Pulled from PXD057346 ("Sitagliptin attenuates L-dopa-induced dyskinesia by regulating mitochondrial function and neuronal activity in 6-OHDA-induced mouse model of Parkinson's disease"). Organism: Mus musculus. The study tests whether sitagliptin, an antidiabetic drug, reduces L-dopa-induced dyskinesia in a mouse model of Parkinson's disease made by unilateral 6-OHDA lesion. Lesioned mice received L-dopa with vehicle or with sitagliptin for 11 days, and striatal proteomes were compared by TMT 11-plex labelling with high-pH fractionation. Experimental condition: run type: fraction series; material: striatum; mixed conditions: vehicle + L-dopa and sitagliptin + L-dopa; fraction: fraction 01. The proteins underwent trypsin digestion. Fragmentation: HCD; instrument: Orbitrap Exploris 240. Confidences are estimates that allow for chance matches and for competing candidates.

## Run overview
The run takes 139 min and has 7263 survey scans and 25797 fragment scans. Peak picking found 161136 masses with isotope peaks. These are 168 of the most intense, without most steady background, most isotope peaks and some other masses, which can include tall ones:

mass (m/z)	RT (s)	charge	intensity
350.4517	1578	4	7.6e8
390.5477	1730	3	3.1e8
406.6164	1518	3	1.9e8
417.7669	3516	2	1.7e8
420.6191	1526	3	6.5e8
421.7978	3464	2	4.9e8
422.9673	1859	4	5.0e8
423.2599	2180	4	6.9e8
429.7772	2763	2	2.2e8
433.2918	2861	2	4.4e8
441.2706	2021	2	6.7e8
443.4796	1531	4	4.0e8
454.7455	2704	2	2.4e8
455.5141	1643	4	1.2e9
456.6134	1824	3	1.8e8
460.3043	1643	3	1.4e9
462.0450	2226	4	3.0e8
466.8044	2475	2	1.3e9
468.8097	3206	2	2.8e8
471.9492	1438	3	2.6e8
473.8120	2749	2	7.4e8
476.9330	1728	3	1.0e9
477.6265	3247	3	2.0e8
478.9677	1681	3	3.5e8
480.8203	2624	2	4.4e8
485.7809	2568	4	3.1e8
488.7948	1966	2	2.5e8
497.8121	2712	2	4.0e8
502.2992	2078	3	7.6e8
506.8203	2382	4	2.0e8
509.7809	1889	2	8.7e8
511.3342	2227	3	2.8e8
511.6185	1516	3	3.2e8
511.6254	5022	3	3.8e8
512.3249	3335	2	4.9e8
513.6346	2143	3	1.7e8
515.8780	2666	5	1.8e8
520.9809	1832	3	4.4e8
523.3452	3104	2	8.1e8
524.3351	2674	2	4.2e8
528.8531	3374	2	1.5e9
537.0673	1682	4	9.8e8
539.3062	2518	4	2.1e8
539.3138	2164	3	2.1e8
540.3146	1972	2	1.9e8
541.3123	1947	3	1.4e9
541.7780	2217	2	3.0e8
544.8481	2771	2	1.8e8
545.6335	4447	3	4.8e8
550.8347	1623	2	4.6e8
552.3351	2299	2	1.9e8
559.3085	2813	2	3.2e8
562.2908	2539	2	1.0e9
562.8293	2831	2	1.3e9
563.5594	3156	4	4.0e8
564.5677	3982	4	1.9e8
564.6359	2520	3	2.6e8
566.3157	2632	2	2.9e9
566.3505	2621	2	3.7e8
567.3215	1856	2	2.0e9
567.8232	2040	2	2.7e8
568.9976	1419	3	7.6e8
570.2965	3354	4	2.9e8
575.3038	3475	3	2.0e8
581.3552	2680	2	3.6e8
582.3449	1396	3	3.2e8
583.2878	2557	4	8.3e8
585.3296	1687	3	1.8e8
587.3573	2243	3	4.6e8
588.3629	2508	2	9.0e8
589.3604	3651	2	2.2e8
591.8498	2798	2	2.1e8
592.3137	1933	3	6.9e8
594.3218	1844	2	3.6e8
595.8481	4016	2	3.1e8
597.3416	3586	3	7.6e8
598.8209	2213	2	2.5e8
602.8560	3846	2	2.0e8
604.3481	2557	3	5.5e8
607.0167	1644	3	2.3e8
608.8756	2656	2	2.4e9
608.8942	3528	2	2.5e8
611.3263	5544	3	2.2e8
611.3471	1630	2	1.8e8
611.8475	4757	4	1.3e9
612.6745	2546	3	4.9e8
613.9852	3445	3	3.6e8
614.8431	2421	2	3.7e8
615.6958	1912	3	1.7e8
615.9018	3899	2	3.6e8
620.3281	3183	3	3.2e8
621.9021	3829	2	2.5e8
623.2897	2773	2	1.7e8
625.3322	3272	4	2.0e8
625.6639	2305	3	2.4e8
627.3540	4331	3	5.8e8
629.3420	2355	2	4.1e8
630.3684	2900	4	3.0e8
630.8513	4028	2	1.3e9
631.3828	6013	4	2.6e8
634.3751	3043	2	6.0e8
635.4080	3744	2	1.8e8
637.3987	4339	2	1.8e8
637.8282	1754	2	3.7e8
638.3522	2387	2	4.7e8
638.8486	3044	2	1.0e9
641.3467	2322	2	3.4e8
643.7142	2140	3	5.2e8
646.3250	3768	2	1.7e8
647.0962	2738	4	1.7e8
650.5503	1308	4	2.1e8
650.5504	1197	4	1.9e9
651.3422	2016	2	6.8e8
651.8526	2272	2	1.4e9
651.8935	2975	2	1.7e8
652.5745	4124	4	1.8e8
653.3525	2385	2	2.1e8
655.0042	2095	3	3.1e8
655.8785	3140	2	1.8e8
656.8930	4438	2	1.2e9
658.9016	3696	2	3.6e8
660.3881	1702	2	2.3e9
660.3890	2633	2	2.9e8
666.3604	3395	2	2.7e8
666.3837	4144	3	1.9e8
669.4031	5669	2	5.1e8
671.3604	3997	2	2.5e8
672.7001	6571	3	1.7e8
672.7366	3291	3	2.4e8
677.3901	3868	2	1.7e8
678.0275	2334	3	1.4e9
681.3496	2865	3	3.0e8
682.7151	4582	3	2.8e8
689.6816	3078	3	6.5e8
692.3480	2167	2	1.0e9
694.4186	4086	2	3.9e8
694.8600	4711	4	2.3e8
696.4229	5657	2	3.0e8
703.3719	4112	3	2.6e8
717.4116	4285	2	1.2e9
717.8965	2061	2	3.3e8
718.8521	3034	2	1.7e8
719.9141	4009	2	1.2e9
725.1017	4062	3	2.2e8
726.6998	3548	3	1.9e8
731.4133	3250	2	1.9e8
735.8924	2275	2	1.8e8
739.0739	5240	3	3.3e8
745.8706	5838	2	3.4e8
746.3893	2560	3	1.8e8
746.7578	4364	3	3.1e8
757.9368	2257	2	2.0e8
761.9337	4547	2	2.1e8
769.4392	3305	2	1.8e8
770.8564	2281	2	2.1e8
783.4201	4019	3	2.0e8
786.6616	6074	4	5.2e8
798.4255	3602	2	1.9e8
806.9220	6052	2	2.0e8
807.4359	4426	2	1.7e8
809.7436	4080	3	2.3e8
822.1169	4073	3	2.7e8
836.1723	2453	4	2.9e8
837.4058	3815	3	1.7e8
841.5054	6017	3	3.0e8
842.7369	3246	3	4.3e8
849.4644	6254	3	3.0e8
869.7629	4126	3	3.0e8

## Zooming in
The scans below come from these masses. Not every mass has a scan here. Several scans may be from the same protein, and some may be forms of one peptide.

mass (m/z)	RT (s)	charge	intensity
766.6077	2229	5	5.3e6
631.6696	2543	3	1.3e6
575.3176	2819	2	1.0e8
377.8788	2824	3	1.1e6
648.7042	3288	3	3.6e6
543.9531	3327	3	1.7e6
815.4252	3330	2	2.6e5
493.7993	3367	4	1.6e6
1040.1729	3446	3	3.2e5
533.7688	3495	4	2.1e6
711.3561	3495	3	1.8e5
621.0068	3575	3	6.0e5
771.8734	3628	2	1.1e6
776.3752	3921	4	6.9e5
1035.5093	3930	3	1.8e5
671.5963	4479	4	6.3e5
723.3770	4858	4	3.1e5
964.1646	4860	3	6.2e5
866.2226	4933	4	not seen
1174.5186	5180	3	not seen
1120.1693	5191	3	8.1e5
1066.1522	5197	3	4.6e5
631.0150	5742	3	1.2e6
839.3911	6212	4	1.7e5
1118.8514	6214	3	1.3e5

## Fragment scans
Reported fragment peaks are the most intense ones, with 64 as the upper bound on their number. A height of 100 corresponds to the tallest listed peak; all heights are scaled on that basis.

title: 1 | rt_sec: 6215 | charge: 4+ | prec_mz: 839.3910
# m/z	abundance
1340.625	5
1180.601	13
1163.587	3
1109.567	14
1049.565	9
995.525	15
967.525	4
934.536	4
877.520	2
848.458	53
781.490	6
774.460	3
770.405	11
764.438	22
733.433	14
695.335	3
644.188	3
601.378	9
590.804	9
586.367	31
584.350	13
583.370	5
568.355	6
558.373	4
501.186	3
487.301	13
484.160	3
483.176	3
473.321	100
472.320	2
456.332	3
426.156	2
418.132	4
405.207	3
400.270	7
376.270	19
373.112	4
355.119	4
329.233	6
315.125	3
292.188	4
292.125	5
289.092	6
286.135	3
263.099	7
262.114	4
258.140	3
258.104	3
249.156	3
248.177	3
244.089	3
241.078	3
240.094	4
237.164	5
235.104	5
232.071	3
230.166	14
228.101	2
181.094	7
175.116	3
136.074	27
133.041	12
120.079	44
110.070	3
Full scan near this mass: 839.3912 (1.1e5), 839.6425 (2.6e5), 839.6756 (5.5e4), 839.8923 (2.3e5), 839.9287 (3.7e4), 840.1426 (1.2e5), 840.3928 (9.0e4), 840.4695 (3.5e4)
Peptide call: [TMT6plex]-VASVFDFNAC[Carbamidomethyl]QEQDAC[Carbamidomethyl]SFDGIYQPK[TMT6plex]
P(correct): 99%
Source protein: Ectonucleoside triphosphate diphosphohydrolase 3 (Entpd3, Q8BFW6)
Peak labels: 473.321 -> y2, 848.458 -> b6, 120.079 -> immonium F, 586.367 -> b4, 136.074 -> immonium Y, 764.438 -> y4, 376.270 -> y1, 995.525 -> b7, 733.433 -> b5, 230.166 -> tag ion, 1109.567 -> b8, 487.301 -> b3, 584.350 -> y3-NH3, 1180.601 -> b9, 133.041 -> immonium C(cam), 1049.565 -> y7, 601.378 -> y3, 263.099 -> internal FD, 400.270 -> b2, 329.233 -> b1, 568.355 -> b4-H2O, 289.092 -> internal C[Carbamidomethyl]Q, 292.125 -> internal YQ, 1340.625 -> b10, 583.370 -> y3-H2O, 237.164 -> y2(2+), 235.104 -> internal SF, 240.094 -> internal QE-H2O, 418.132 -> internal C[Carbamidomethyl]QE, 262.114 -> internal FN, 558.373 -> a4, 934.536 -> y6, 967.525 -> a7, 286.135 -> internal DGI, 315.125 -> internal QDA, 405.207 -> internal IYQ, 258.104 -> internal QE, 244.089 -> internal QD, 258.140 -> internal ASV, 501.186 -> internal QEQD, 232.071 -> internal AC[Carbamidomethyl], 877.520 -> y5

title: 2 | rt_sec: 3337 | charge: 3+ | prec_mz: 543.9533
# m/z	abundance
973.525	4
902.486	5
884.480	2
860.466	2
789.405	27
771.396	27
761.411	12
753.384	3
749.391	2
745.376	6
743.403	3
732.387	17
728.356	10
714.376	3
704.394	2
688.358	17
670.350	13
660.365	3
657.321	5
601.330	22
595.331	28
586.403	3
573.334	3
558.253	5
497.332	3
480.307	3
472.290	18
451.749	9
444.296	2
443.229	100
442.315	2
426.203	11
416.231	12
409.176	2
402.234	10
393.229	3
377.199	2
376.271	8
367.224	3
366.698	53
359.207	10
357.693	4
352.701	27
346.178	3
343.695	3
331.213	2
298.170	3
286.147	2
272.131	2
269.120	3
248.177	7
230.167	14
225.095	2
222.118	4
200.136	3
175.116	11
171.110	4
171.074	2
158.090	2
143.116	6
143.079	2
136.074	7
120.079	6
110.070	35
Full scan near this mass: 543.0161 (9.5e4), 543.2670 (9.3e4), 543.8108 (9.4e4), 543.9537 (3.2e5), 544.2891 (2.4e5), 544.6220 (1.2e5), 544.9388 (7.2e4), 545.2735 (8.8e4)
Peptide call: [TMT6plex]-ELESTIAVDPGNR
P(correct): 99%
Source protein: D-glutamate cyclase, mitochondrial (Dglucy, Q8BH86)
Peak labels: 443.229 -> y4, 789.405 -> b5, 771.396 -> b5-H2O, 601.330 -> b3, 472.290 -> b2, 688.358 -> b4, 230.167 -> tag ion, 670.350 -> b4-H2O, 761.411 -> a5, 426.203 -> y4-NH3, 175.116 -> y1, 359.207 -> b1, 728.356 -> y7, 143.116 -> internal AV-CO, 902.486 -> b6, 558.253 -> y5, 657.321 -> y6, 222.118 -> y4(2+), 171.110 -> internal AV, 973.525 -> b7, 346.178 -> y3, 269.120 -> internal PGN, 573.334 -> a3, 660.365 -> a4, 158.090 -> y1-NH3, 272.131 -> y2-NH3, 884.480 -> b6-H2O, 444.296 -> a2, 331.213 -> a1

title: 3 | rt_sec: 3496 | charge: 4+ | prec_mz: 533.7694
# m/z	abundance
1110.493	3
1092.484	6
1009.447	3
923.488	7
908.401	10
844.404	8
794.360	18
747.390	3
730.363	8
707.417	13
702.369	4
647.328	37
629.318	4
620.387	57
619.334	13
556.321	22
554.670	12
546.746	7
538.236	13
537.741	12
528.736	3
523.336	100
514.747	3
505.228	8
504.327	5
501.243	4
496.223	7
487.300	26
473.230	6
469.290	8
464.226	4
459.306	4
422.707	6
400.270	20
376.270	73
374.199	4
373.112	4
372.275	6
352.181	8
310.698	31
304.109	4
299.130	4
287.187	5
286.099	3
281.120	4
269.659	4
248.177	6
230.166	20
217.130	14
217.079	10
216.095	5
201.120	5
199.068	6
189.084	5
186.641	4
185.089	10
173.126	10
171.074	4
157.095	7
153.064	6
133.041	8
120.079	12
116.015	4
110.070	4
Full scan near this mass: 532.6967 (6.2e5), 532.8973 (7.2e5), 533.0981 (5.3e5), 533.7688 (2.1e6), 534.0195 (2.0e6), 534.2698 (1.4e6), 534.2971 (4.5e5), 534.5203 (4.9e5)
Peptide call: [TMT6plex]-GISC[Carbamidomethyl]M[Oxidation]NTTVSESPFK[TMT6plex]
P(correct): 99%
Source protein: Inorganic pyrophosphatase (Ppa1, Q9D819)
Peak labels: 523.336 -> y2, 376.270 -> y1, 620.387 -> y3, 647.328 -> b4, 310.698 -> y3(2+), 487.300 -> b3, 230.166 -> tag ion, 400.270 -> b2, 794.360 -> b5, 707.417 -> y4, 619.334 -> a4, 120.079 -> immonium F, 908.401 -> b6, 185.089 -> internal SP, 217.079 -> internal SE, 173.126 -> internal IS-CO, 133.041 -> immonium C(cam), 469.290 -> b3-H2O, 730.363 -> b5-CH4SO, 844.404 -> b6-CH4SO, 923.488 -> y6, 157.095 -> internal SP-CO, 199.068 -> internal SE-H2O, 372.275 -> a2, 1092.484 -> b8-H2O, 189.084 -> internal SE-CO, 216.095 -> internal NT, 287.187 -> b1, 201.120 -> internal IS, 304.109 -> internal SES, 629.318 -> b4-H2O, 459.306 -> a3, 286.099 -> internal SES-H2O, 1110.493 -> b8, 1009.447 -> b7

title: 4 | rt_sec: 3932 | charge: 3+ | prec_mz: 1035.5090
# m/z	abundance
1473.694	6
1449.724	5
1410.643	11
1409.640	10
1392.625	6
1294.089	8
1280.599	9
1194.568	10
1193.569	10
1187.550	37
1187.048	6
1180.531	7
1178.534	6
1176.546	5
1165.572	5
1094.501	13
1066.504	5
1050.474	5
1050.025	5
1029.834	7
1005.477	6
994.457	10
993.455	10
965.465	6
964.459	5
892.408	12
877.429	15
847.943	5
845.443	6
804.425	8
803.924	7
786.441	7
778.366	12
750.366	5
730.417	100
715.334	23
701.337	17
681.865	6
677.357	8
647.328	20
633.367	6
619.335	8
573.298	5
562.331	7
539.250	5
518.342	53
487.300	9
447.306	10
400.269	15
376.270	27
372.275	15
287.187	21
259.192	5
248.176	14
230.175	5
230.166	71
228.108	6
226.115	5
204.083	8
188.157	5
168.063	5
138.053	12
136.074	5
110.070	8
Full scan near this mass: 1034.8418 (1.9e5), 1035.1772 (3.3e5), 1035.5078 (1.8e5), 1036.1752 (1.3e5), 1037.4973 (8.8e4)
Peptide call: [TMT6plex]-GISC[Carbamidomethyl]MNTTVSESPFK[TMT6plex]C[Carbamidomethyl]DPDAAK[TMT6plex] selected as M+2
P(correct): 99%
Source protein: Inorganic pyrophosphatase (Ppa1, Q9D819)
Peak labels: 730.417 -> y5, 230.166 -> tag ion, 518.342 -> y3, 1187.550 -> b17(2+) M+1, 376.270 -> y1, 287.187 -> b1, 647.328 -> b4, 877.429 -> internal PFK[TMT6plex]C[Carbamidomethyl]D, 400.269 -> b2, 372.275 -> a2, 1094.501 -> b8, 778.366 -> b5, 892.408 -> b6, 1410.643 -> b11 M+1, 1194.568 -> b9 M+1, 1193.569 -> b9, 994.457 -> b7 M+1, 1409.640 -> b11, 447.306 -> y2, 993.455 -> b7, 487.300 -> b3, 1280.599 -> b10, 619.335 -> a4, 804.425 -> y10(2+) M+1, 803.924 -> y10(2+), 845.443 -> y6, 965.465 -> a7, 1005.477 -> y7, 1187.048 -> b17(2+), 633.367 -> y4, 681.865 -> y8(2+), 1178.534 -> b17-NH3(2+), 1066.504 -> a8, 1165.572 -> a9, 259.192 -> a1, 1176.546 -> b9-NH3

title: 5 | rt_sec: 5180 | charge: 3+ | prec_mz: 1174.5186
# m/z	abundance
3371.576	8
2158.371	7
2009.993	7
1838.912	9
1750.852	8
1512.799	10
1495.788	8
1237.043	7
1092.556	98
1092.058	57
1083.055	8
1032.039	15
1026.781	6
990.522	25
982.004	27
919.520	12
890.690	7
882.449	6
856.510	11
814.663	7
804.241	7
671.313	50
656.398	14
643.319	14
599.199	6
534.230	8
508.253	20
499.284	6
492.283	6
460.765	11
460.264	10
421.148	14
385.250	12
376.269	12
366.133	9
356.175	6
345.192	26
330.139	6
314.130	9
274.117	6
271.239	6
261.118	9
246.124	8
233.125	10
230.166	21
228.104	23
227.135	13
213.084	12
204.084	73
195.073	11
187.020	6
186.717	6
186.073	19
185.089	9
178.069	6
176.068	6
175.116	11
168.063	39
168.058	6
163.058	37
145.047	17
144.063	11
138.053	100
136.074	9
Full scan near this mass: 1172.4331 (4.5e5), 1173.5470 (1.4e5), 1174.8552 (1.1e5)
Peptide call: [TMT6plex]-DYYPINESLASLPLR with an N-glycan of about 1540 Da, composition not settled, taking the precursor as the M+1 isotope peak
P(correct): 90%
Source protein: Putative lipid scramblase CLPTM1 (Clptm1, Q8VBZ3)
Peak labels: 138.053 -> ox HexNAc fragment, 1092.556 -> Y1(2+) M+1, 204.084 -> ox HexNAc, 1092.058 -> Y1(2+), 671.313 -> b3, 168.063 -> ox HexNAc-2H2O, 345.192 -> b1, 990.522 -> Y0(2+), 230.166 -> tag ion, 508.253 -> b2, 186.073 -> ox HexNAc-H2O, 643.319 -> a3, 656.398 -> y6, 385.250 -> y3, 175.116 -> y1, 856.510 -> y8, 144.063 -> ox HexNAc fragment, 233.125 -> internal YP-CO, 366.133 -> ox HexHexNAc, 261.118 -> internal YP, 136.074 -> immonium Y

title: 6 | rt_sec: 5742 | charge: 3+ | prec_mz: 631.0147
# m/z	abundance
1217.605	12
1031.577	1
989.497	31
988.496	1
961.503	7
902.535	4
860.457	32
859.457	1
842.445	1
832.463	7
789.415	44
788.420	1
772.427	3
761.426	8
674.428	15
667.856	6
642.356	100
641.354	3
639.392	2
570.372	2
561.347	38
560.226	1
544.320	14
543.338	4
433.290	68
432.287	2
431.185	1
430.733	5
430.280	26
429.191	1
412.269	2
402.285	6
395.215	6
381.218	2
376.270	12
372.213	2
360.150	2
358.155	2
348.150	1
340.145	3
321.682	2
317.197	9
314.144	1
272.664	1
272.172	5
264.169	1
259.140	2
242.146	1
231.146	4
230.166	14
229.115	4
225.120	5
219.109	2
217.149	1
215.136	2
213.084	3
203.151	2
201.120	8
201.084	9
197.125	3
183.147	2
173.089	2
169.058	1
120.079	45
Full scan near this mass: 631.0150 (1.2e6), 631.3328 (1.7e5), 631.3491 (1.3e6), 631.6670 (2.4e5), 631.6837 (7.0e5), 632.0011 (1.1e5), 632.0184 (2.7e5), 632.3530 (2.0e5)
Peptide call: [TMT6plex]-SLPDFAELDLQGK[TMT6plex]
P(correct): 99%
Source protein: MHC class II regulatory factor RFX1 (Rfx1, P48377)
Peak labels: 642.356 -> b4, 433.290 -> y2, 120.079 -> immonium F, 789.415 -> b5, 561.347 -> y3, 860.457 -> b6, 989.497 -> b7, 430.280 -> b2, 674.428 -> y4, 230.166 -> tag ion, 544.320 -> y3-NH3, 376.270 -> y1, 1217.605 -> b9, 317.197 -> b1, 201.084 -> internal AE, 201.120 -> internal LD-CO, 761.426 -> a5, 832.463 -> a6, 961.503 -> a7, 402.285 -> a2, 902.535 -> y6, 229.115 -> internal LD, 543.338 -> y3-H2O, 340.145 -> internal ELD-H2O, 772.427 -> y5-NH3, 213.084 -> internal PD, 173.089 -> internal AE-CO, 219.109 -> internal FA, 412.269 -> b2-H2O, 360.150 -> internal PDF, 358.155 -> internal ELD, 272.664 -> y3-NH3(2+), 842.445 -> b6-H2O, 242.146 -> internal LQ, 560.226 -> internal PDFAE, 431.185 -> internal PDFA, 429.191 -> internal AELD, 348.150 -> internal FAE, 217.149 -> y2(2+), 1031.577 -> y7

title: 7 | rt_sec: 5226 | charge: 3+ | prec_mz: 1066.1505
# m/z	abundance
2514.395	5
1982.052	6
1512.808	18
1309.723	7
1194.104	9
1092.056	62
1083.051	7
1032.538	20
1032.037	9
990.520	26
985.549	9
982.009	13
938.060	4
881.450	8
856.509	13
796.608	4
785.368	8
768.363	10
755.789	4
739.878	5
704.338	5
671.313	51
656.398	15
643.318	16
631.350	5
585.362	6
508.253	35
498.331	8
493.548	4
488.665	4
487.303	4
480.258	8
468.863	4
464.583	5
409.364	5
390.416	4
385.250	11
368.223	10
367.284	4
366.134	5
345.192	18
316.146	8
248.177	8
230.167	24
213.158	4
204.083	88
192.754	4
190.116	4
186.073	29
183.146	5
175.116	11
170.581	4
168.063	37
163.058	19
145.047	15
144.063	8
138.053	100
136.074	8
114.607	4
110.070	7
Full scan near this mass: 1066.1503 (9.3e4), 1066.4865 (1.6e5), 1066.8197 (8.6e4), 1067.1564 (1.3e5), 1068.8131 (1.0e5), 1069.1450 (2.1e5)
Peptide call: [TMT6plex]-DYYPINESLASLPLR plus an N-glycan near 1216 Da; its composition is open
P(correct): 90%
Source protein: Putative lipid scramblase CLPTM1 (Clptm1, Q8VBZ3)
Peak labels: 138.053 -> ox HexNAc fragment, 204.083 -> ox HexNAc, 1092.056 -> Y1(2+), 671.313 -> b3, 168.063 -> ox HexNAc-2H2O, 508.253 -> b2, 186.073 -> ox HexNAc-H2O, 990.520 -> Y0(2+), 230.167 -> tag ion, 345.192 -> b1, 643.318 -> a3, 656.398 -> y6, 856.509 -> y8, 175.116 -> y1, 385.250 -> y3, 368.223 -> y3-NH3, 768.363 -> b4, 985.549 -> y9, 136.074 -> immonium Y, 144.063 -> ox HexNAc fragment, 881.450 -> b5, 498.331 -> y4, 480.258 -> a2, 1309.723 -> y12, 585.362 -> y5, 366.134 -> ox HexHexNAc

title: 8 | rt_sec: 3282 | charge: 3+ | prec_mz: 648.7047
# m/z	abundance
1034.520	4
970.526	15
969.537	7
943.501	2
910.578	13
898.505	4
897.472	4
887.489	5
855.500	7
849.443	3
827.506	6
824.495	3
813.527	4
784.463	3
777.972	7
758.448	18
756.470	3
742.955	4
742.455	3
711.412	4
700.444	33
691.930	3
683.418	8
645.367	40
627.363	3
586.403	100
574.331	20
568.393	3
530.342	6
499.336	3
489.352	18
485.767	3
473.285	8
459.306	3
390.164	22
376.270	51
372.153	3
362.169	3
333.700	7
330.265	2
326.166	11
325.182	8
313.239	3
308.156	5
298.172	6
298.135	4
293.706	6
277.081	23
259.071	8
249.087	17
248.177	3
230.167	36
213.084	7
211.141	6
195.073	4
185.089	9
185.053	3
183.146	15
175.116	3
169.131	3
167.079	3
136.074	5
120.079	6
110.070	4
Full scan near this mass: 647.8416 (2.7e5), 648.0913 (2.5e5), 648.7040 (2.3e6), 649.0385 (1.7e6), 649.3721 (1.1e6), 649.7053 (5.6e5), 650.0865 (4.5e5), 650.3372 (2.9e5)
Peptide call: M[Oxidation]EIATK[TMT6plex]DPLNPIK[TMT6plex]
P(correct): 99%
Source protein: Inorganic pyrophosphatase (Ppa1, Q9D819)
Peak labels: 586.403 -> y3, 376.270 -> y1, 645.367 -> internal ATK[TMT6plex]D, 230.167 -> tag ion, 700.444 -> y4, 277.081 -> b2, 390.164 -> b3, 574.331 -> internal TK[TMT6plex]D, 489.352 -> y2, 249.087 -> a2, 183.146 -> internal PL-CO, 970.526 -> b7-CH4SO, 910.578 -> y6, 326.166 -> b3-CH4SO, 473.285 -> internal K[TMT6plex]D, 259.071 -> b2-H2O, 683.418 -> y4-NH3, 325.182 -> internal PLN, 777.972 -> y10(2+), 855.500 -> b6-CH4SO, 213.084 -> b2-CH4SO, 211.141 -> internal PL, 293.706 -> y3(2+), 530.342 -> internal ATK[TMT6plex], 813.527 -> y5, 1034.520 -> b7, 742.955 -> y9(2+) M+1, 362.169 -> a3, 459.306 -> internal TK[TMT6plex], 372.153 -> b3-H2O, 691.930 -> y8(2+), 742.455 -> y9(2+), 568.393 -> y3-H2O

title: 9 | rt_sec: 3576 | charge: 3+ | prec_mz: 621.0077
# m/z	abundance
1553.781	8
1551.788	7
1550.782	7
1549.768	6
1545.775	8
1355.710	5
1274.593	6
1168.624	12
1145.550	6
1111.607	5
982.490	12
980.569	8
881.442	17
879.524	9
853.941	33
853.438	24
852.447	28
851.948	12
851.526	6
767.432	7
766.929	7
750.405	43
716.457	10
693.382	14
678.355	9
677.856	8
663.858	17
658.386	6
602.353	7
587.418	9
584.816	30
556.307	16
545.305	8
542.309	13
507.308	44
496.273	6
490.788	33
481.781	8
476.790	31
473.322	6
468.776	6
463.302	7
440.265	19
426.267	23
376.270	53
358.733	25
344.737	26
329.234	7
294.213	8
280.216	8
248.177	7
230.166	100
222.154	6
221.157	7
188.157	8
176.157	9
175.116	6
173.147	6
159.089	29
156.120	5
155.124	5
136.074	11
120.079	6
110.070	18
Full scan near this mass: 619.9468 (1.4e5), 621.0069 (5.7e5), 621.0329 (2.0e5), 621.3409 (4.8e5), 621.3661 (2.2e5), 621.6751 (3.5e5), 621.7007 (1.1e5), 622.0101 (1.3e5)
Peptide call: [TMT6plex]-K[TMT6plex]EYTMGWMK[TMT6plex]
P(correct): 99%
Source protein: NAD-dependent protein deacetylase sirtuin-2 (Sirt2, Q8VDQ8)
Peak labels: 230.166 -> tag ion, 376.270 -> y1, 507.308 -> y2, 750.405 -> y4, 490.788 -> b4(2+), 584.816 -> b6(2+), 159.089 -> immonium W, 358.733 -> b2(2+), 440.265 -> b3(2+), 881.442 -> y5, 556.307 -> b5(2+), 693.382 -> y3, 982.490 -> y6, 1168.624 -> b6, 136.074 -> immonium Y, 716.457 -> b2, 678.355 -> b7(2+) M+1, 587.418 -> b1, 879.524 -> b3, 980.569 -> b4, 481.781 -> b4-H2O(2+), 677.856 -> b7(2+), 294.213 -> b1(2+), 851.526 -> a3, 1145.550 -> y7, 1274.593 -> y8, 1111.607 -> b5

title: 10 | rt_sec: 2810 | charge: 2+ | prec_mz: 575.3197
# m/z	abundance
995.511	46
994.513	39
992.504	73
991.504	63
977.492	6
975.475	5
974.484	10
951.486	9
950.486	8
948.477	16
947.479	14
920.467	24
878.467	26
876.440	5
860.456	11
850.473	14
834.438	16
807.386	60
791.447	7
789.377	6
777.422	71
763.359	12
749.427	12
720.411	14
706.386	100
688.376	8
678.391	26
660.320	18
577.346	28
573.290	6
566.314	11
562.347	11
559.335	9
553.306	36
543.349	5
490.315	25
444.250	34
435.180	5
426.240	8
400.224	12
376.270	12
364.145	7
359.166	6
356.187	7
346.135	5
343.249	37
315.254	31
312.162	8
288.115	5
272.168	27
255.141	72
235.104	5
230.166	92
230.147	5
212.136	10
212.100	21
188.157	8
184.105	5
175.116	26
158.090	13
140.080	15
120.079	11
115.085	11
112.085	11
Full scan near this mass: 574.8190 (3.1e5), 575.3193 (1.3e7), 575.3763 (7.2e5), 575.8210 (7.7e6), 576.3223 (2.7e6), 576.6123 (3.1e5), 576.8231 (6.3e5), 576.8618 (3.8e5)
Peptide call: [TMT6plex]-IFSEATPR
P(correct): 99%
Source protein: NAD-dependent protein deacetylase sirtuin-2 (Sirt2, Q8VDQ8)
Peak labels: 706.386 -> b4, 230.166 -> tag ion, 255.141 -> y2-NH3, 777.422 -> b5, 807.386 -> y7, 343.249 -> b1, 444.250 -> y4, 315.254 -> a1, 577.346 -> b3, 272.168 -> y2, 878.467 -> b6, 678.391 -> a4, 175.116 -> y1, 490.315 -> b2, 660.320 -> y6, 850.473 -> a6, 158.090 -> y1-NH3, 749.427 -> a5, 112.085 -> immonium R-NH3, 120.079 -> immonium F, 860.456 -> b6-H2O, 566.314 -> precursor-H2O(2+), 559.335 -> b3-H2O, 426.240 -> y4-H2O, 688.376 -> b4-H2O, 364.145 -> internal FSE, 356.187 -> y3-NH3, 573.290 -> y5, 789.377 -> y7-H2O, 288.115 -> internal SEA, 346.135 -> internal FSE-H2O, 235.104 -> internal FS, 435.180 -> internal FSEA

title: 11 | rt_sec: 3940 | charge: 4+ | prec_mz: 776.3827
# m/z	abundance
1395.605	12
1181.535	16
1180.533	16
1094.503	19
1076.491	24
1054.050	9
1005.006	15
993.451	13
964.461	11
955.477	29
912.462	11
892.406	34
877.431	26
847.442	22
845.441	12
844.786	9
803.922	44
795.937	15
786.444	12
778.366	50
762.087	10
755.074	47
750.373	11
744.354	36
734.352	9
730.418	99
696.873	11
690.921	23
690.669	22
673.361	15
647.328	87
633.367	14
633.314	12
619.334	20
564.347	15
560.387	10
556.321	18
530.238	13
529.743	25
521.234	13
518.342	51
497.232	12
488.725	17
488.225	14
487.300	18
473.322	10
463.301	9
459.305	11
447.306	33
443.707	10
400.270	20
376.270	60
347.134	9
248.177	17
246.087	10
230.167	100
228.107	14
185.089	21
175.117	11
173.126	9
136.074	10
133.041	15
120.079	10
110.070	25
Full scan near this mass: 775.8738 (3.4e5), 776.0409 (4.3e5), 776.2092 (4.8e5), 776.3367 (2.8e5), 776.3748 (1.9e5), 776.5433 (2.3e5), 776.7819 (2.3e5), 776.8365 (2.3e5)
Relative to scan 3, this peptide measures about 970.45 Da heavier. The peaks in common include that scan's b2, b3, b4 and y1.
Peptide call: [TMT6plex]-GISC[Carbamidomethyl]MNTTVSESPFK[TMT6plex]C[Carbamidomethyl]DPDAAK[TMT6plex]
P(correct): 99%
Source protein: Inorganic pyrophosphatase (Ppa1, Q9D819)
Peak labels: 230.167 -> tag ion, 730.418 -> y5, 647.328 -> b4, 376.270 -> y1, 518.342 -> y3, 778.366 -> b5, 803.922 -> y10(2+), 892.406 -> b6, 447.306 -> y2, 955.477 -> y13(2+), 877.431 -> internal PFK[TMT6plex]C[Carbamidomethyl]D, 1076.491 -> b8-H2O, 847.442 -> y11(2+), 185.089 -> internal SP, 400.270 -> b2, 619.334 -> a4, 1094.503 -> b8, 487.300 -> b3, 1005.006 -> y14(2+), 133.041 -> immonium C(cam), 633.367 -> y4, 993.451 -> b7, 845.441 -> y6, 633.314 -> internal K[TMT6plex]C[Carbamidomethyl]D, 750.373 -> a5, 459.305 -> a3, 246.087 -> internal MN, 120.079 -> immonium F, 347.134 -> internal MNT

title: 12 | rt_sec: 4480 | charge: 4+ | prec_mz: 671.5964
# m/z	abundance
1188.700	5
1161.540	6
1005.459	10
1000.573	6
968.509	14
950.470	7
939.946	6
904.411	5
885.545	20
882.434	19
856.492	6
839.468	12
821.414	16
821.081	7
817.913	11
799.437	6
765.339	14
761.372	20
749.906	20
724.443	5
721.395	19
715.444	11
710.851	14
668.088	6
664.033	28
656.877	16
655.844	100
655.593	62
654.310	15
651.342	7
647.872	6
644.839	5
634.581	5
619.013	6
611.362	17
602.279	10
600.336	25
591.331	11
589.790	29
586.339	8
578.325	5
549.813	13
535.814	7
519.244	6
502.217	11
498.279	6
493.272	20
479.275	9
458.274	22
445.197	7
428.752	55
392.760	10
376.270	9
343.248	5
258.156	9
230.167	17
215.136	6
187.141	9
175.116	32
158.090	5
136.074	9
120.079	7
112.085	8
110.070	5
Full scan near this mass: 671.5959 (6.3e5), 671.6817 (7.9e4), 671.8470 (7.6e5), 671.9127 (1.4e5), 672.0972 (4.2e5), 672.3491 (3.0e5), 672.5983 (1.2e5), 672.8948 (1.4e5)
Peptide call: [TMT6plex]-ERLLDELTLEGVTRYM[Oxidation]QSER
P(correct): 99%
Source protein: NAD-dependent protein deacetylase sirtuin-2 (Sirt2, Q8VDQ8)
Peak labels: 655.844 -> precursor-CH4SO(4+) M+1, 655.593 -> precursor-CH4SO(4+), 428.752 -> b5(2+), 175.116 -> y1, 600.336 -> b8(2+), 493.272 -> b6(2+), 749.906 -> b11(2+), 721.395 -> b10(2+), 230.167 -> tag ion, 611.362 -> b3-NH3, 656.877 -> b9(2+), 968.509 -> b6-NH3, 765.339 -> y6-CH4SO, 549.813 -> b7(2+), 839.468 -> b5-NH3, 591.331 -> b8-H2O(2+), 502.217 -> y4-NH3, 602.279 -> y5-CH4SO, 258.156 -> b2(2+), 136.074 -> immonium Y, 112.085 -> immonium R-NH3, 619.013 -> b14(3+), 498.279 -> b2-NH3, 647.872 -> b9-H2O(2+), 856.492 -> b5, 519.244 -> y4, 799.437 -> b12(2+), 724.443 -> b4-NH3, 158.090 -> y1-NH3

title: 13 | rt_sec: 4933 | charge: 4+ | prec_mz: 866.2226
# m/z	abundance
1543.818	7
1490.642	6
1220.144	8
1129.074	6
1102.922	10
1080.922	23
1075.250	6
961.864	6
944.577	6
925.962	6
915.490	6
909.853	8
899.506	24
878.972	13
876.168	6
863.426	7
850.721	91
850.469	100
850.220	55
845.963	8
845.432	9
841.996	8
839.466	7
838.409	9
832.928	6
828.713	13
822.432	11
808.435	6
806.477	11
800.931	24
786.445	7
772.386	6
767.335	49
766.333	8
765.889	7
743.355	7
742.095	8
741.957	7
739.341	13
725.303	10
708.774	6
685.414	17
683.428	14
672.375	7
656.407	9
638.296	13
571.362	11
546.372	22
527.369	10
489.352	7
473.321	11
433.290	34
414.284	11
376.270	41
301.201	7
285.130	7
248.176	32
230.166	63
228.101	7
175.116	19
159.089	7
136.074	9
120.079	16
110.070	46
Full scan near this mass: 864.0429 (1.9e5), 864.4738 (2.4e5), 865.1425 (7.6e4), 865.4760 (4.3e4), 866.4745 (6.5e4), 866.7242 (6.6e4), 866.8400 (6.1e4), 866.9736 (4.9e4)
Peptide call: [TMT6plex]-ALIEQK[TMT6plex]VELEADLQTK[TMT6plex]EQEM[Oxidation]GSLR
P(correct): 90%
Source protein: RILP-like protein 1 (Rilpl1, Q9JJC6)
Peak labels: 850.469 -> precursor-CH4SO(4+) M+1, 850.721 -> precursor-CH4SO(4+) M+2, 230.166 -> tag ion, 850.220 -> precursor-CH4SO(4+), 800.931 -> y12-CH4SO(2+), 899.506 -> b12(2+), 175.116 -> y1, 685.414 -> b8(2+), 571.362 -> b6(2+), 806.477 -> b10(2+), 414.284 -> b2, 527.369 -> b3, 656.407 -> b4, 841.996 -> b11(2+), 741.957 -> b9(2+), 301.201 -> b1, 961.864 -> b19(3+), 772.386 -> y7-CH4SO, 925.962 -> y14(2+), 832.928 -> y12(2+), 876.168 -> b17(3+)

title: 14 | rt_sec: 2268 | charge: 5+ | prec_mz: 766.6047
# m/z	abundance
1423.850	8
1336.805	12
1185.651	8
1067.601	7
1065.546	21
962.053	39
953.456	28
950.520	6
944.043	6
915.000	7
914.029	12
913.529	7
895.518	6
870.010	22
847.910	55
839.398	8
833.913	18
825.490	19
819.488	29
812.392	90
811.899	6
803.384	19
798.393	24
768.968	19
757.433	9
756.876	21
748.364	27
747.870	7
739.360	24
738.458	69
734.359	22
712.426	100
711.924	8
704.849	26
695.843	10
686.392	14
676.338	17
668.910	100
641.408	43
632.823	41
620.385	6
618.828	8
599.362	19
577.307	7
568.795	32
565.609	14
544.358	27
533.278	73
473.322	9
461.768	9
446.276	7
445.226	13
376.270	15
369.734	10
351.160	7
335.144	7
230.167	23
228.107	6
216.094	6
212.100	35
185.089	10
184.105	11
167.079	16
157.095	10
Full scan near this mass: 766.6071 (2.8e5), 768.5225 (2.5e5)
Peptide call: [TMT6plex]-REHANIDAQSGSQAPNPSTTISPGK[TMT6plex]SPPPAK[TMT6plex] selected as M+1
P(correct): 90%
Lower-ranked matches: [TMT6plex]-REHANIDAQSGSQAPN[Deamidated]PSTTISPGK[TMT6plex]SPPPAK[TMT6plex] 5%
The extra dalton could be deamidation or an isotope peak.
Source protein: NAD-dependent protein deacetylase sirtuin-2 (Sirt2, Q8VDQ8)
Peak labels (best match): 668.910 -> y9(2+), 712.426 -> y10(2+), 812.392 -> b13(2+), 533.278 -> b7(2+), 738.458 -> y5, 847.910 -> b14(2+), 641.408 -> y4, 632.823 -> b9(2+), 962.053 -> y15(2+), 212.100 -> internal PN, 568.795 -> b8(2+), 819.488 -> y12(2+), 953.456 -> b16(2+), 544.358 -> y3, 748.364 -> b12(2+), 704.849 -> b11(2+), 739.360 -> b12-H2O(2+), 230.167 -> tag ion, 870.010 -> y13(2+), 1065.546 -> b7, 825.490 -> y6, 803.384 -> b13-H2O(2+), 768.968 -> y11(2+), 599.362 -> internal SPGK[TMT6plex], 676.338 -> b10(2+), 167.079 -> internal PS-H2O, 376.270 -> y1, 565.609 -> b14(3+), 1336.805 -> y9, 914.029 -> y14(2+) M+1, 184.105 -> internal PN-CO, 695.843 -> b11-H2O(2+), 185.089 -> internal PS, 157.095 -> internal PS-CO, 369.734 -> y5(2+), 1423.850 -> y10, 839.398 -> b14-NH3(2+), 1067.601 -> y17(2+), 913.529 -> y14(2+), 446.276 -> y9(3+), 950.520 -> b6, 620.385 -> y8(2+), 216.094 -> internal QS

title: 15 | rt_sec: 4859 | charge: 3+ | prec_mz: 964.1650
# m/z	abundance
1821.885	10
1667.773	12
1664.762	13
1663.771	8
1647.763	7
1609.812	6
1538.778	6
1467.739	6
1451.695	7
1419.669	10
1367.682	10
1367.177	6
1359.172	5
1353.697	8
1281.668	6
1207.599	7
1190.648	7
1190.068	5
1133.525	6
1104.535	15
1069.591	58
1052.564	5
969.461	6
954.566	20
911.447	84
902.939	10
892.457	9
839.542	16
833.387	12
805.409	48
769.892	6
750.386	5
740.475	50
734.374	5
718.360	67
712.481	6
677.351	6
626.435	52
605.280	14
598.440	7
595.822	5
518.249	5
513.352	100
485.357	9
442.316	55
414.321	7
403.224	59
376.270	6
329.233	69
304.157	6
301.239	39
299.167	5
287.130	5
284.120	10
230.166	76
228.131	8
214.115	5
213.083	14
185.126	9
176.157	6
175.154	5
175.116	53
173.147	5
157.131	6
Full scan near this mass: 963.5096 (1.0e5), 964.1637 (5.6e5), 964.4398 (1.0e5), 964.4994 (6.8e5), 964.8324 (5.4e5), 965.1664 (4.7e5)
Peptide call: [TMT6plex]-VIAINVDDPDAANYK[TMT6plex]DISDVER
P(correct): 99%
Source protein: Inorganic pyrophosphatase (Ppa1, Q9D819)
Peak labels: 513.352 -> b3, 911.447 -> y14(2+), 230.166 -> tag ion, 329.233 -> b1, 718.360 -> y6, 403.224 -> y3, 1069.591 -> b8, 442.316 -> b2, 175.116 -> y1, 626.435 -> b4, 740.475 -> b5, 805.409 -> y12(2+), 301.239 -> a1, 954.566 -> b7, 839.542 -> b6, 213.083 -> internal DP, 605.280 -> y5, 833.387 -> y7, 902.939 -> y14-NH3(2+), 1821.885 -> y14, 284.120 -> internal PDA, 485.357 -> a3, 185.126 -> internal IA, 228.131 -> internal IN, 1353.697 -> y9, 1190.648 -> y8, 598.440 -> a4, 414.321 -> a2, 677.351 -> y9(2+), 1281.668 -> b10, 1467.739 -> y10, 1609.812 -> y12, 1538.778 -> y11, 712.481 -> a5, 304.157 -> y2, 769.892 -> y11(2+), 157.131 -> internal IA-CO, 299.167 -> internal AIN, 1052.564 -> b8-NH3, 734.374 -> y10(2+), 750.386 -> internal NYK[TMT6plex]D, 214.115 -> internal NV, 518.249 -> y4, 595.822 -> y8(2+), 287.130 -> y2-NH3

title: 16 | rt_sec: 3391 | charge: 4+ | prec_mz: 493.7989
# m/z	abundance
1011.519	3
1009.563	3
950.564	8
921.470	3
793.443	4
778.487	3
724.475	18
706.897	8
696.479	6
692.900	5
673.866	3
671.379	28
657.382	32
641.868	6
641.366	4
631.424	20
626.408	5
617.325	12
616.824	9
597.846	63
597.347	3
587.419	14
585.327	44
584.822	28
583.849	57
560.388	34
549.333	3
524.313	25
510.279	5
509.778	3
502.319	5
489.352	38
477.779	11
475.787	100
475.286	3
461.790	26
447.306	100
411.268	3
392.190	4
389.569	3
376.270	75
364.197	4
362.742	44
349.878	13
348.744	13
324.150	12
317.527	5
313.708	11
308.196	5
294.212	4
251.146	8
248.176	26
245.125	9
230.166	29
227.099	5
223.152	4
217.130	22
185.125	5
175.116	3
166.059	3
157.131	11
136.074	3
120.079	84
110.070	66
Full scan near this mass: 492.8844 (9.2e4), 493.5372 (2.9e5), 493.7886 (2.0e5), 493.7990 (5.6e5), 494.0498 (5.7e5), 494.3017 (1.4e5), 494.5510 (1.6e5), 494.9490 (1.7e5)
Peptide call: [TMT6plex]-K[TMT6plex]HPEPFFALAK[TMT6plex]
P(correct): 99%
Source protein: NAD-dependent protein deacetylase sirtuin-2 (Sirt2, Q8VDQ8)
Peak labels: 447.306 -> y2, 475.787 -> b4(2+), 120.079 -> immonium F, 376.270 -> y1, 110.070 -> immonium H, 597.846 -> b6(2+), 362.742 -> b2(2+), 560.388 -> y3, 230.166 -> tag ion, 671.379 -> b7(2+), 524.313 -> b5(2+), 217.130 -> internal PF-CO, 631.424 -> y4, 724.475 -> b2, 587.419 -> b1, 349.878 -> b5(3+), 324.150 -> internal PEP, 157.131 -> internal AL-CO, 245.125 -> internal PF, 706.897 -> b8(2+), 950.564 -> b4, 696.479 -> a2, 317.527 -> b4(3+), 227.099 -> internal PE, 185.125 -> internal AL, 392.190 -> internal PFF, 294.212 -> b1(2+), 778.487 -> y5, 411.268 -> b3(2+)

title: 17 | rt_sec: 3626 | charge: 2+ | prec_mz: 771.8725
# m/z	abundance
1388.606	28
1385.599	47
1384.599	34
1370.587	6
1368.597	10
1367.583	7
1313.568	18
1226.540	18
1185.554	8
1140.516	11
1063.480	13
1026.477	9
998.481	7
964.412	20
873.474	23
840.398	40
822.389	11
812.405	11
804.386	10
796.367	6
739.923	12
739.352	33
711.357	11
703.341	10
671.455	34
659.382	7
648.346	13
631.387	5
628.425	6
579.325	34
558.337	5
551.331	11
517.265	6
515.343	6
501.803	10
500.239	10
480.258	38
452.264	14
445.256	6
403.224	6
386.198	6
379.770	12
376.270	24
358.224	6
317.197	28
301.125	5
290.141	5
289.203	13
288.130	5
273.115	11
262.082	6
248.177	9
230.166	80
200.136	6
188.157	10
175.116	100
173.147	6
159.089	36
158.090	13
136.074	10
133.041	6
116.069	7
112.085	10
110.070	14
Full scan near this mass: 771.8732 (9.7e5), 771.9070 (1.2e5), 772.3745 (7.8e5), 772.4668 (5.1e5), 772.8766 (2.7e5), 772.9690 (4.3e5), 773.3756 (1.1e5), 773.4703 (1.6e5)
Peptide call: [TMT6plex]-SYVC[Carbamidomethyl]TWNLDR
P(correct): 99%
Source protein: Cytoplasmic dynein 2 intermediate chain 2 (Dync2i2, Q5U4F6)
Peak labels: 175.116 -> y1, 230.166 -> tag ion, 840.398 -> b5, 480.258 -> b2, 159.089 -> immonium W, 579.325 -> b3, 739.352 -> b4, 317.197 -> b1, 964.412 -> y7, 1226.540 -> y9, 452.264 -> a2, 158.090 -> y1-NH3, 289.203 -> a1, 1063.480 -> y8, 551.331 -> a3, 812.405 -> a5, 1140.516 -> b7, 273.115 -> y2-NH3, 822.389 -> b5-H2O, 711.357 -> a4, 804.386 -> y6, 136.074 -> immonium Y, 500.239 -> y4-NH3, 703.341 -> y5, 112.085 -> immonium R-NH3, 1026.477 -> b6, 998.481 -> a6, 386.198 -> y3-NH3, 403.224 -> y3, 262.082 -> internal C[Carbamidomethyl]T, 133.041 -> immonium C(cam), 517.265 -> y4, 301.125 -> internal WN, 288.130 -> internal TW, 290.141 -> y2

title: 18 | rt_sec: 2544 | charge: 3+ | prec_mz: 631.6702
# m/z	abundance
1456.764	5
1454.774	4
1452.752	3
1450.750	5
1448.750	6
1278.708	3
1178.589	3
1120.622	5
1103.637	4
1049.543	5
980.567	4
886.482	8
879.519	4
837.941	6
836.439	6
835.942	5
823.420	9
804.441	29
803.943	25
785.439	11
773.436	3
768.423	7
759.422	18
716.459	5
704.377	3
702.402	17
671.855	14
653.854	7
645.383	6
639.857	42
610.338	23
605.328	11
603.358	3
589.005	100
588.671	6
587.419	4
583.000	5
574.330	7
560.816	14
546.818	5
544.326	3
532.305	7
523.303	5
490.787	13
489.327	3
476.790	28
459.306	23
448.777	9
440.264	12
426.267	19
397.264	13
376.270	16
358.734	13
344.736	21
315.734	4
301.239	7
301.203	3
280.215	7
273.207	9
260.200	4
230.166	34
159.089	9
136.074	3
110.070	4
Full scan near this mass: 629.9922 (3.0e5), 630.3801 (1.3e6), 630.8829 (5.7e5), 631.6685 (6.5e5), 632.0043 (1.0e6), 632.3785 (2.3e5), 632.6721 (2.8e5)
Relative to scan 9, the neutral mass is about 31.99 Da heavier. The peaks in common include that scan's b1, b2, b2(2+), b3, b3(2+), b4, b4(2+) and y1.
Peptide call: [TMT6plex]-K[TMT6plex]EYTM[Oxidation]GWM[Oxidation]K[TMT6plex]
P(correct): 90%
Source protein: NAD-dependent protein deacetylase sirtuin-2 (Sirt2, Q8VDQ8)
Peak labels: 230.166 -> tag ion, 610.338 -> precursor-CH4SO(3+), 459.306 -> y2-CH4SO, 702.402 -> y4-CH4SO, 376.270 -> y1, 490.787 -> b4(2+), 358.734 -> b2(2+), 440.264 -> b3(2+), 159.089 -> immonium W, 645.383 -> y3-CH4SO, 523.303 -> y2, 716.459 -> b2, 1120.622 -> b6-CH4SO, 587.419 -> b1, 980.567 -> b4, 879.519 -> b3, 136.074 -> immonium Y

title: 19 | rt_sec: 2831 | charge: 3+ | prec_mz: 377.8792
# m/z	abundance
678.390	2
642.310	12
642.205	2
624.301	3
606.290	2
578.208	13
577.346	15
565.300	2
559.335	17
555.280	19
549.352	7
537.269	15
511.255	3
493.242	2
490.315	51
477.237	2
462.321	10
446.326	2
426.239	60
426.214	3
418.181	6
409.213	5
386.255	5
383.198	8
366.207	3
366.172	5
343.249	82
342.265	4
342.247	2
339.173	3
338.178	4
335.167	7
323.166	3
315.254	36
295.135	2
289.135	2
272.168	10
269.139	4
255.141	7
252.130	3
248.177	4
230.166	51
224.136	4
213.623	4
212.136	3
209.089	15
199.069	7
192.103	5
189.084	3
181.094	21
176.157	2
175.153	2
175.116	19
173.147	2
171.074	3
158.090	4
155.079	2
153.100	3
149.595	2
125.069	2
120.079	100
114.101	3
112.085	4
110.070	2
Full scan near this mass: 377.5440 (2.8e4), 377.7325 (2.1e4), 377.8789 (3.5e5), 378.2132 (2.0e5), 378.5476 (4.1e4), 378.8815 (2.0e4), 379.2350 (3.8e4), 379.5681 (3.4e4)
Against scan 10, the neutral mass is about 18.01 Da lighter. Recurring here: that scan's b1, b2, b3, y1 and y2. Moved by the same mass: that scan's y4 to 426.239, y5 to 555.280, y6 to 642.310.
Peptide call: [TMT6plex]-IFSEAT[Dehydrated]PR
P(correct): 90%
Source protein: NAD-dependent protein deacetylase sirtuin-2 (Sirt2, Q8VDQ8)
Peak labels: 120.079 -> immonium F, 343.249 -> b1, 426.239 -> y4, 490.315 -> b2, 230.166 -> tag ion, 315.254 -> a1, 181.094 -> internal T[Dehydrated]P, 175.116 -> y1, 555.280 -> y5, 559.335 -> b3-H2O, 577.346 -> b3, 537.269 -> y5-H2O, 642.310 -> y6, 462.321 -> a2, 272.168 -> y2, 549.352 -> a3, 255.141 -> y2-NH3, 409.213 -> y4-NH3, 158.090 -> y1-NH3, 269.139 -> y5-H2O(2+), 213.623 -> y4(2+), 112.085 -> immonium R-NH3, 338.178 -> y3-NH3, 153.100 -> internal T[Dehydrated]P-CO, 252.130 -> internal AT[Dehydrated]P, 624.301 -> y6-H2O, 155.079 -> internal AT[Dehydrated]

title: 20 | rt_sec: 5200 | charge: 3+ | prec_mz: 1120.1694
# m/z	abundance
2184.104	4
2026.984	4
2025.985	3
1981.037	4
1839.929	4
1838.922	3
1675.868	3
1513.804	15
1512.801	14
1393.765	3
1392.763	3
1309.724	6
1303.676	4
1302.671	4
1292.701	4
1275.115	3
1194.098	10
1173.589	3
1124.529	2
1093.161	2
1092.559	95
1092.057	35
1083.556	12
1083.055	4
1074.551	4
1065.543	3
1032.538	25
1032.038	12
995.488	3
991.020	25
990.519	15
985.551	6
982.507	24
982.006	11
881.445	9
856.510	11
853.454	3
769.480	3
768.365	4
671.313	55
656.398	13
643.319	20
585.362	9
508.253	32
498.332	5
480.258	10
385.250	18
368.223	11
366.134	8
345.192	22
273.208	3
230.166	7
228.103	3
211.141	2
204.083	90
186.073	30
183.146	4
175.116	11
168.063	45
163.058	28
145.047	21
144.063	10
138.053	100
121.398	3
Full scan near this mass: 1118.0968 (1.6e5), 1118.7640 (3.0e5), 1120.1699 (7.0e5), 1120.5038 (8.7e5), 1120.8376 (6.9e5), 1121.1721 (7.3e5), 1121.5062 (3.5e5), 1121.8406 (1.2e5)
Peptide call: [TMT6plex]-DYYPINESLASLPLR with an N-glycan of about 1378 Da, composition not settled
P(correct): 90%
Source protein: Putative lipid scramblase CLPTM1 (Clptm1, Q8VBZ3)
Peak labels: 138.053 -> ox HexNAc fragment, 204.083 -> ox HexNAc, 671.313 -> b3, 168.063 -> ox HexNAc-2H2O, 1092.057 -> Y1(2+), 508.253 -> b2, 186.073 -> ox HexNAc-H2O, 991.020 -> Y0(2+) M+1, 345.192 -> b1, 643.319 -> a3, 385.250 -> y3, 990.519 -> Y0(2+), 656.398 -> y6, 856.510 -> y8, 175.116 -> y1, 368.223 -> y3-NH3, 480.258 -> a2, 144.063 -> ox HexNAc fragment, 585.362 -> y5, 881.445 -> b5, 366.134 -> ox HexHexNAc, 230.166 -> tag ion, 985.551 -> y9, 1309.724 -> y12, 498.332 -> y4, 183.146 -> internal PI-CO, 768.365 -> b4, 1292.701 -> y12-NH3, 769.480 -> y7, 995.488 -> b6, 853.454 -> a5, 1124.529 -> b7, 211.141 -> internal PI

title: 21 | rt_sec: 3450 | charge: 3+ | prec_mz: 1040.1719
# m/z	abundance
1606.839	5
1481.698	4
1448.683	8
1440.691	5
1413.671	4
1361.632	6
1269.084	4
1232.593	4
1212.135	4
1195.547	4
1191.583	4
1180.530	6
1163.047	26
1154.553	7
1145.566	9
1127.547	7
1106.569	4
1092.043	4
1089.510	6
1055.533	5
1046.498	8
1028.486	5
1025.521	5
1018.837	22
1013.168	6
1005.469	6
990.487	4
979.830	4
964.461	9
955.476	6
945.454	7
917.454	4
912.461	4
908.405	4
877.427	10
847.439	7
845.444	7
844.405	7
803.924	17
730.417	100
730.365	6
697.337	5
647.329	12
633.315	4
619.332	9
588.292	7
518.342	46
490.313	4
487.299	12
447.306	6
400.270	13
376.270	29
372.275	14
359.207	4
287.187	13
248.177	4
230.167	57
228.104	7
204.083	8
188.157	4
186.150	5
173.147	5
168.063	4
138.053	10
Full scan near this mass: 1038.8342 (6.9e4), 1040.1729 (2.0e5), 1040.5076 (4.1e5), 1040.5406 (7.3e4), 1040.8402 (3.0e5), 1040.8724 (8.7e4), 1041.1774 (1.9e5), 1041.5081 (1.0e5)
Against scan 11, the neutral mass is about 15.99 Da heavier. Recurring here: that scan's y1, y2, y3, y5, y6, y10(2+), y11(2+) and y13(2+). Moved by the same mass: scan 11's b6 to 908.405.
Peptide call: [TMT6plex]-GISC[Carbamidomethyl]M[Oxidation]NTTVSESPFK[TMT6plex]C[Carbamidomethyl]DPDAAK[TMT6plex]
P(correct): 99%
Source protein: Inorganic pyrophosphatase (Ppa1, Q9D819)
Peak labels: 730.417 -> y5, 230.167 -> tag ion, 518.342 -> y3, 376.270 -> y1, 1018.837 -> precursor-CH4SO(3+), 803.924 -> y10(2+), 372.275 -> a2, 400.270 -> b2, 287.187 -> b1, 487.299 -> b3, 647.329 -> b4, 877.427 -> internal PFK[TMT6plex]C[Carbamidomethyl]D, 1145.566 -> b9-CH4SO, 619.332 -> a4, 1046.498 -> b8-CH4SO, 1154.553 -> y17-NH3(2+), 844.405 -> b6-CH4SO, 845.444 -> y6, 945.454 -> b7-CH4SO, 847.439 -> y11(2+), 1005.469 -> y7, 1361.632 -> b11-CH4SO, 730.365 -> b5-CH4SO, 447.306 -> y2, 955.476 -> y13(2+), 1606.839 -> y10, 1055.533 -> y15(2+), 1232.593 -> b10-CH4SO, 908.405 -> b6, 633.315 -> internal K[TMT6plex]C[Carbamidomethyl]D

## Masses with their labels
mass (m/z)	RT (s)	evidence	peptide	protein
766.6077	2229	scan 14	[TMT6plex]-REHANIDAQSGSQAPNPSTTISPGK[TMT6plex]SPPPAK[TMT6plex] selected as M+1	Sirt2
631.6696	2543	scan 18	[TMT6plex]-K[TMT6plex]EYTM[Oxidation]GWM[Oxidation]K[TMT6plex]	Sirt2
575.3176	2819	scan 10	[TMT6plex]-IFSEATPR	Sirt2
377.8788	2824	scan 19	[TMT6plex]-IFSEAT[Dehydrated]PR	Sirt2
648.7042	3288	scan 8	M[Oxidation]EIATK[TMT6plex]DPLNPIK[TMT6plex]	Ppa1
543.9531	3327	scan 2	[TMT6plex]-ELESTIAVDPGNR	Dglucy
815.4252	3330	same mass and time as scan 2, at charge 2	[TMT6plex]-ELESTIAVDPGNR	Dglucy
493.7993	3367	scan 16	[TMT6plex]-K[TMT6plex]HPEPFFALAK[TMT6plex]	Sirt2
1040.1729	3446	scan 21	[TMT6plex]-GISC[Carbamidomethyl]M[Oxidation]NTTVSESPFK[TMT6plex]C[Carbamidomethyl]DPDAAK[TMT6plex]	Ppa1
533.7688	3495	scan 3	[TMT6plex]-GISC[Carbamidomethyl]M[Oxidation]NTTVSESPFK[TMT6plex]	Ppa1
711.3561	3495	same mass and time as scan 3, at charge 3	[TMT6plex]-GISC[Carbamidomethyl]M[Oxidation]NTTVSESPFK[TMT6plex]	Ppa1
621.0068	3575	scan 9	[TMT6plex]-K[TMT6plex]EYTMGWMK[TMT6plex]	Sirt2
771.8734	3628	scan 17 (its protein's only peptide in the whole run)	[TMT6plex]-SYVC[Carbamidomethyl]TWNLDR	Dync2i2 (rests on one peptide)
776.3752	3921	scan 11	[TMT6plex]-GISC[Carbamidomethyl]MNTTVSESPFK[TMT6plex]C[Carbamidomethyl]DPDAAK[TMT6plex]	Ppa1
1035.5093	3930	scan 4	[TMT6plex]-GISC[Carbamidomethyl]MNTTVSESPFK[TMT6plex]C[Carbamidomethyl]DPDAAK[TMT6plex] selected as M+2	Ppa1
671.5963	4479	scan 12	[TMT6plex]-ERLLDELTLEGVTRYM[Oxidation]QSER	Sirt2
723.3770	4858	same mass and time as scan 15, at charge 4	[TMT6plex]-VIAINVDDPDAANYK[TMT6plex]DISDVER	Ppa1
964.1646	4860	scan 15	[TMT6plex]-VIAINVDDPDAANYK[TMT6plex]DISDVER	Ppa1
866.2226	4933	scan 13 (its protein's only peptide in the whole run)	[TMT6plex]-ALIEQK[TMT6plex]VELEADLQTK[TMT6plex]EQEM[Oxidation]GSLR	Rilpl1 (rests on one peptide)
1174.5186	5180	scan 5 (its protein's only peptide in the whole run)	[TMT6plex]-DYYPINESLASLPLR, glycosylated (about 1540 Da of glycan, composition uncertain), taking the precursor as the M+1 isotope peak	Clptm1 (rests on one peptide)
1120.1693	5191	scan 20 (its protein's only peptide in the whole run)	[TMT6plex]-DYYPINESLASLPLR, glycosylated (about 1378 Da of glycan, composition uncertain)	Clptm1 (rests on one peptide)
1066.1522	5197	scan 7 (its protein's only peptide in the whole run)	[TMT6plex]-DYYPINESLASLPLR with an N-glycan of about 1216 Da, composition not settled	Clptm1 (rests on one peptide)
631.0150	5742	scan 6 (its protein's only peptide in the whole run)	[TMT6plex]-SLPDFAELDLQGK[TMT6plex]	Rfx1 (rests on one peptide)
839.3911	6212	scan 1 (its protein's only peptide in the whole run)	[TMT6plex]-VASVFDFNAC[Carbamidomethyl]QEQDAC[Carbamidomethyl]SFDGIYQPK[TMT6plex]	Entpd3 (rests on one peptide)
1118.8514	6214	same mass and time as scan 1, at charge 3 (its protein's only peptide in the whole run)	[TMT6plex]-VASVFDFNAC[Carbamidomethyl]QEQDAC[Carbamidomethyl]SFDGIYQPK[TMT6plex]	Entpd3 (rests on one peptide)

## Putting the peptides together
- Scans 3, 4, 8, 11, 15 and 21: 4 peptides of Inorganic pyrophosphatase (Ppa1, Q9D819). These scans cover residues 58-70, 156-177 and 239-260 of its 289 residues.
- Scans 9, 10, 12, 14, 16, 18 and 19: 5 peptides of NAD-dependent protein deacetylase sirtuin-2 (Sirt2, Q8VDQ8). These scans cover residues 56-75, 126-136, 202-210, 213-220 and 347-377 of its 389 residues.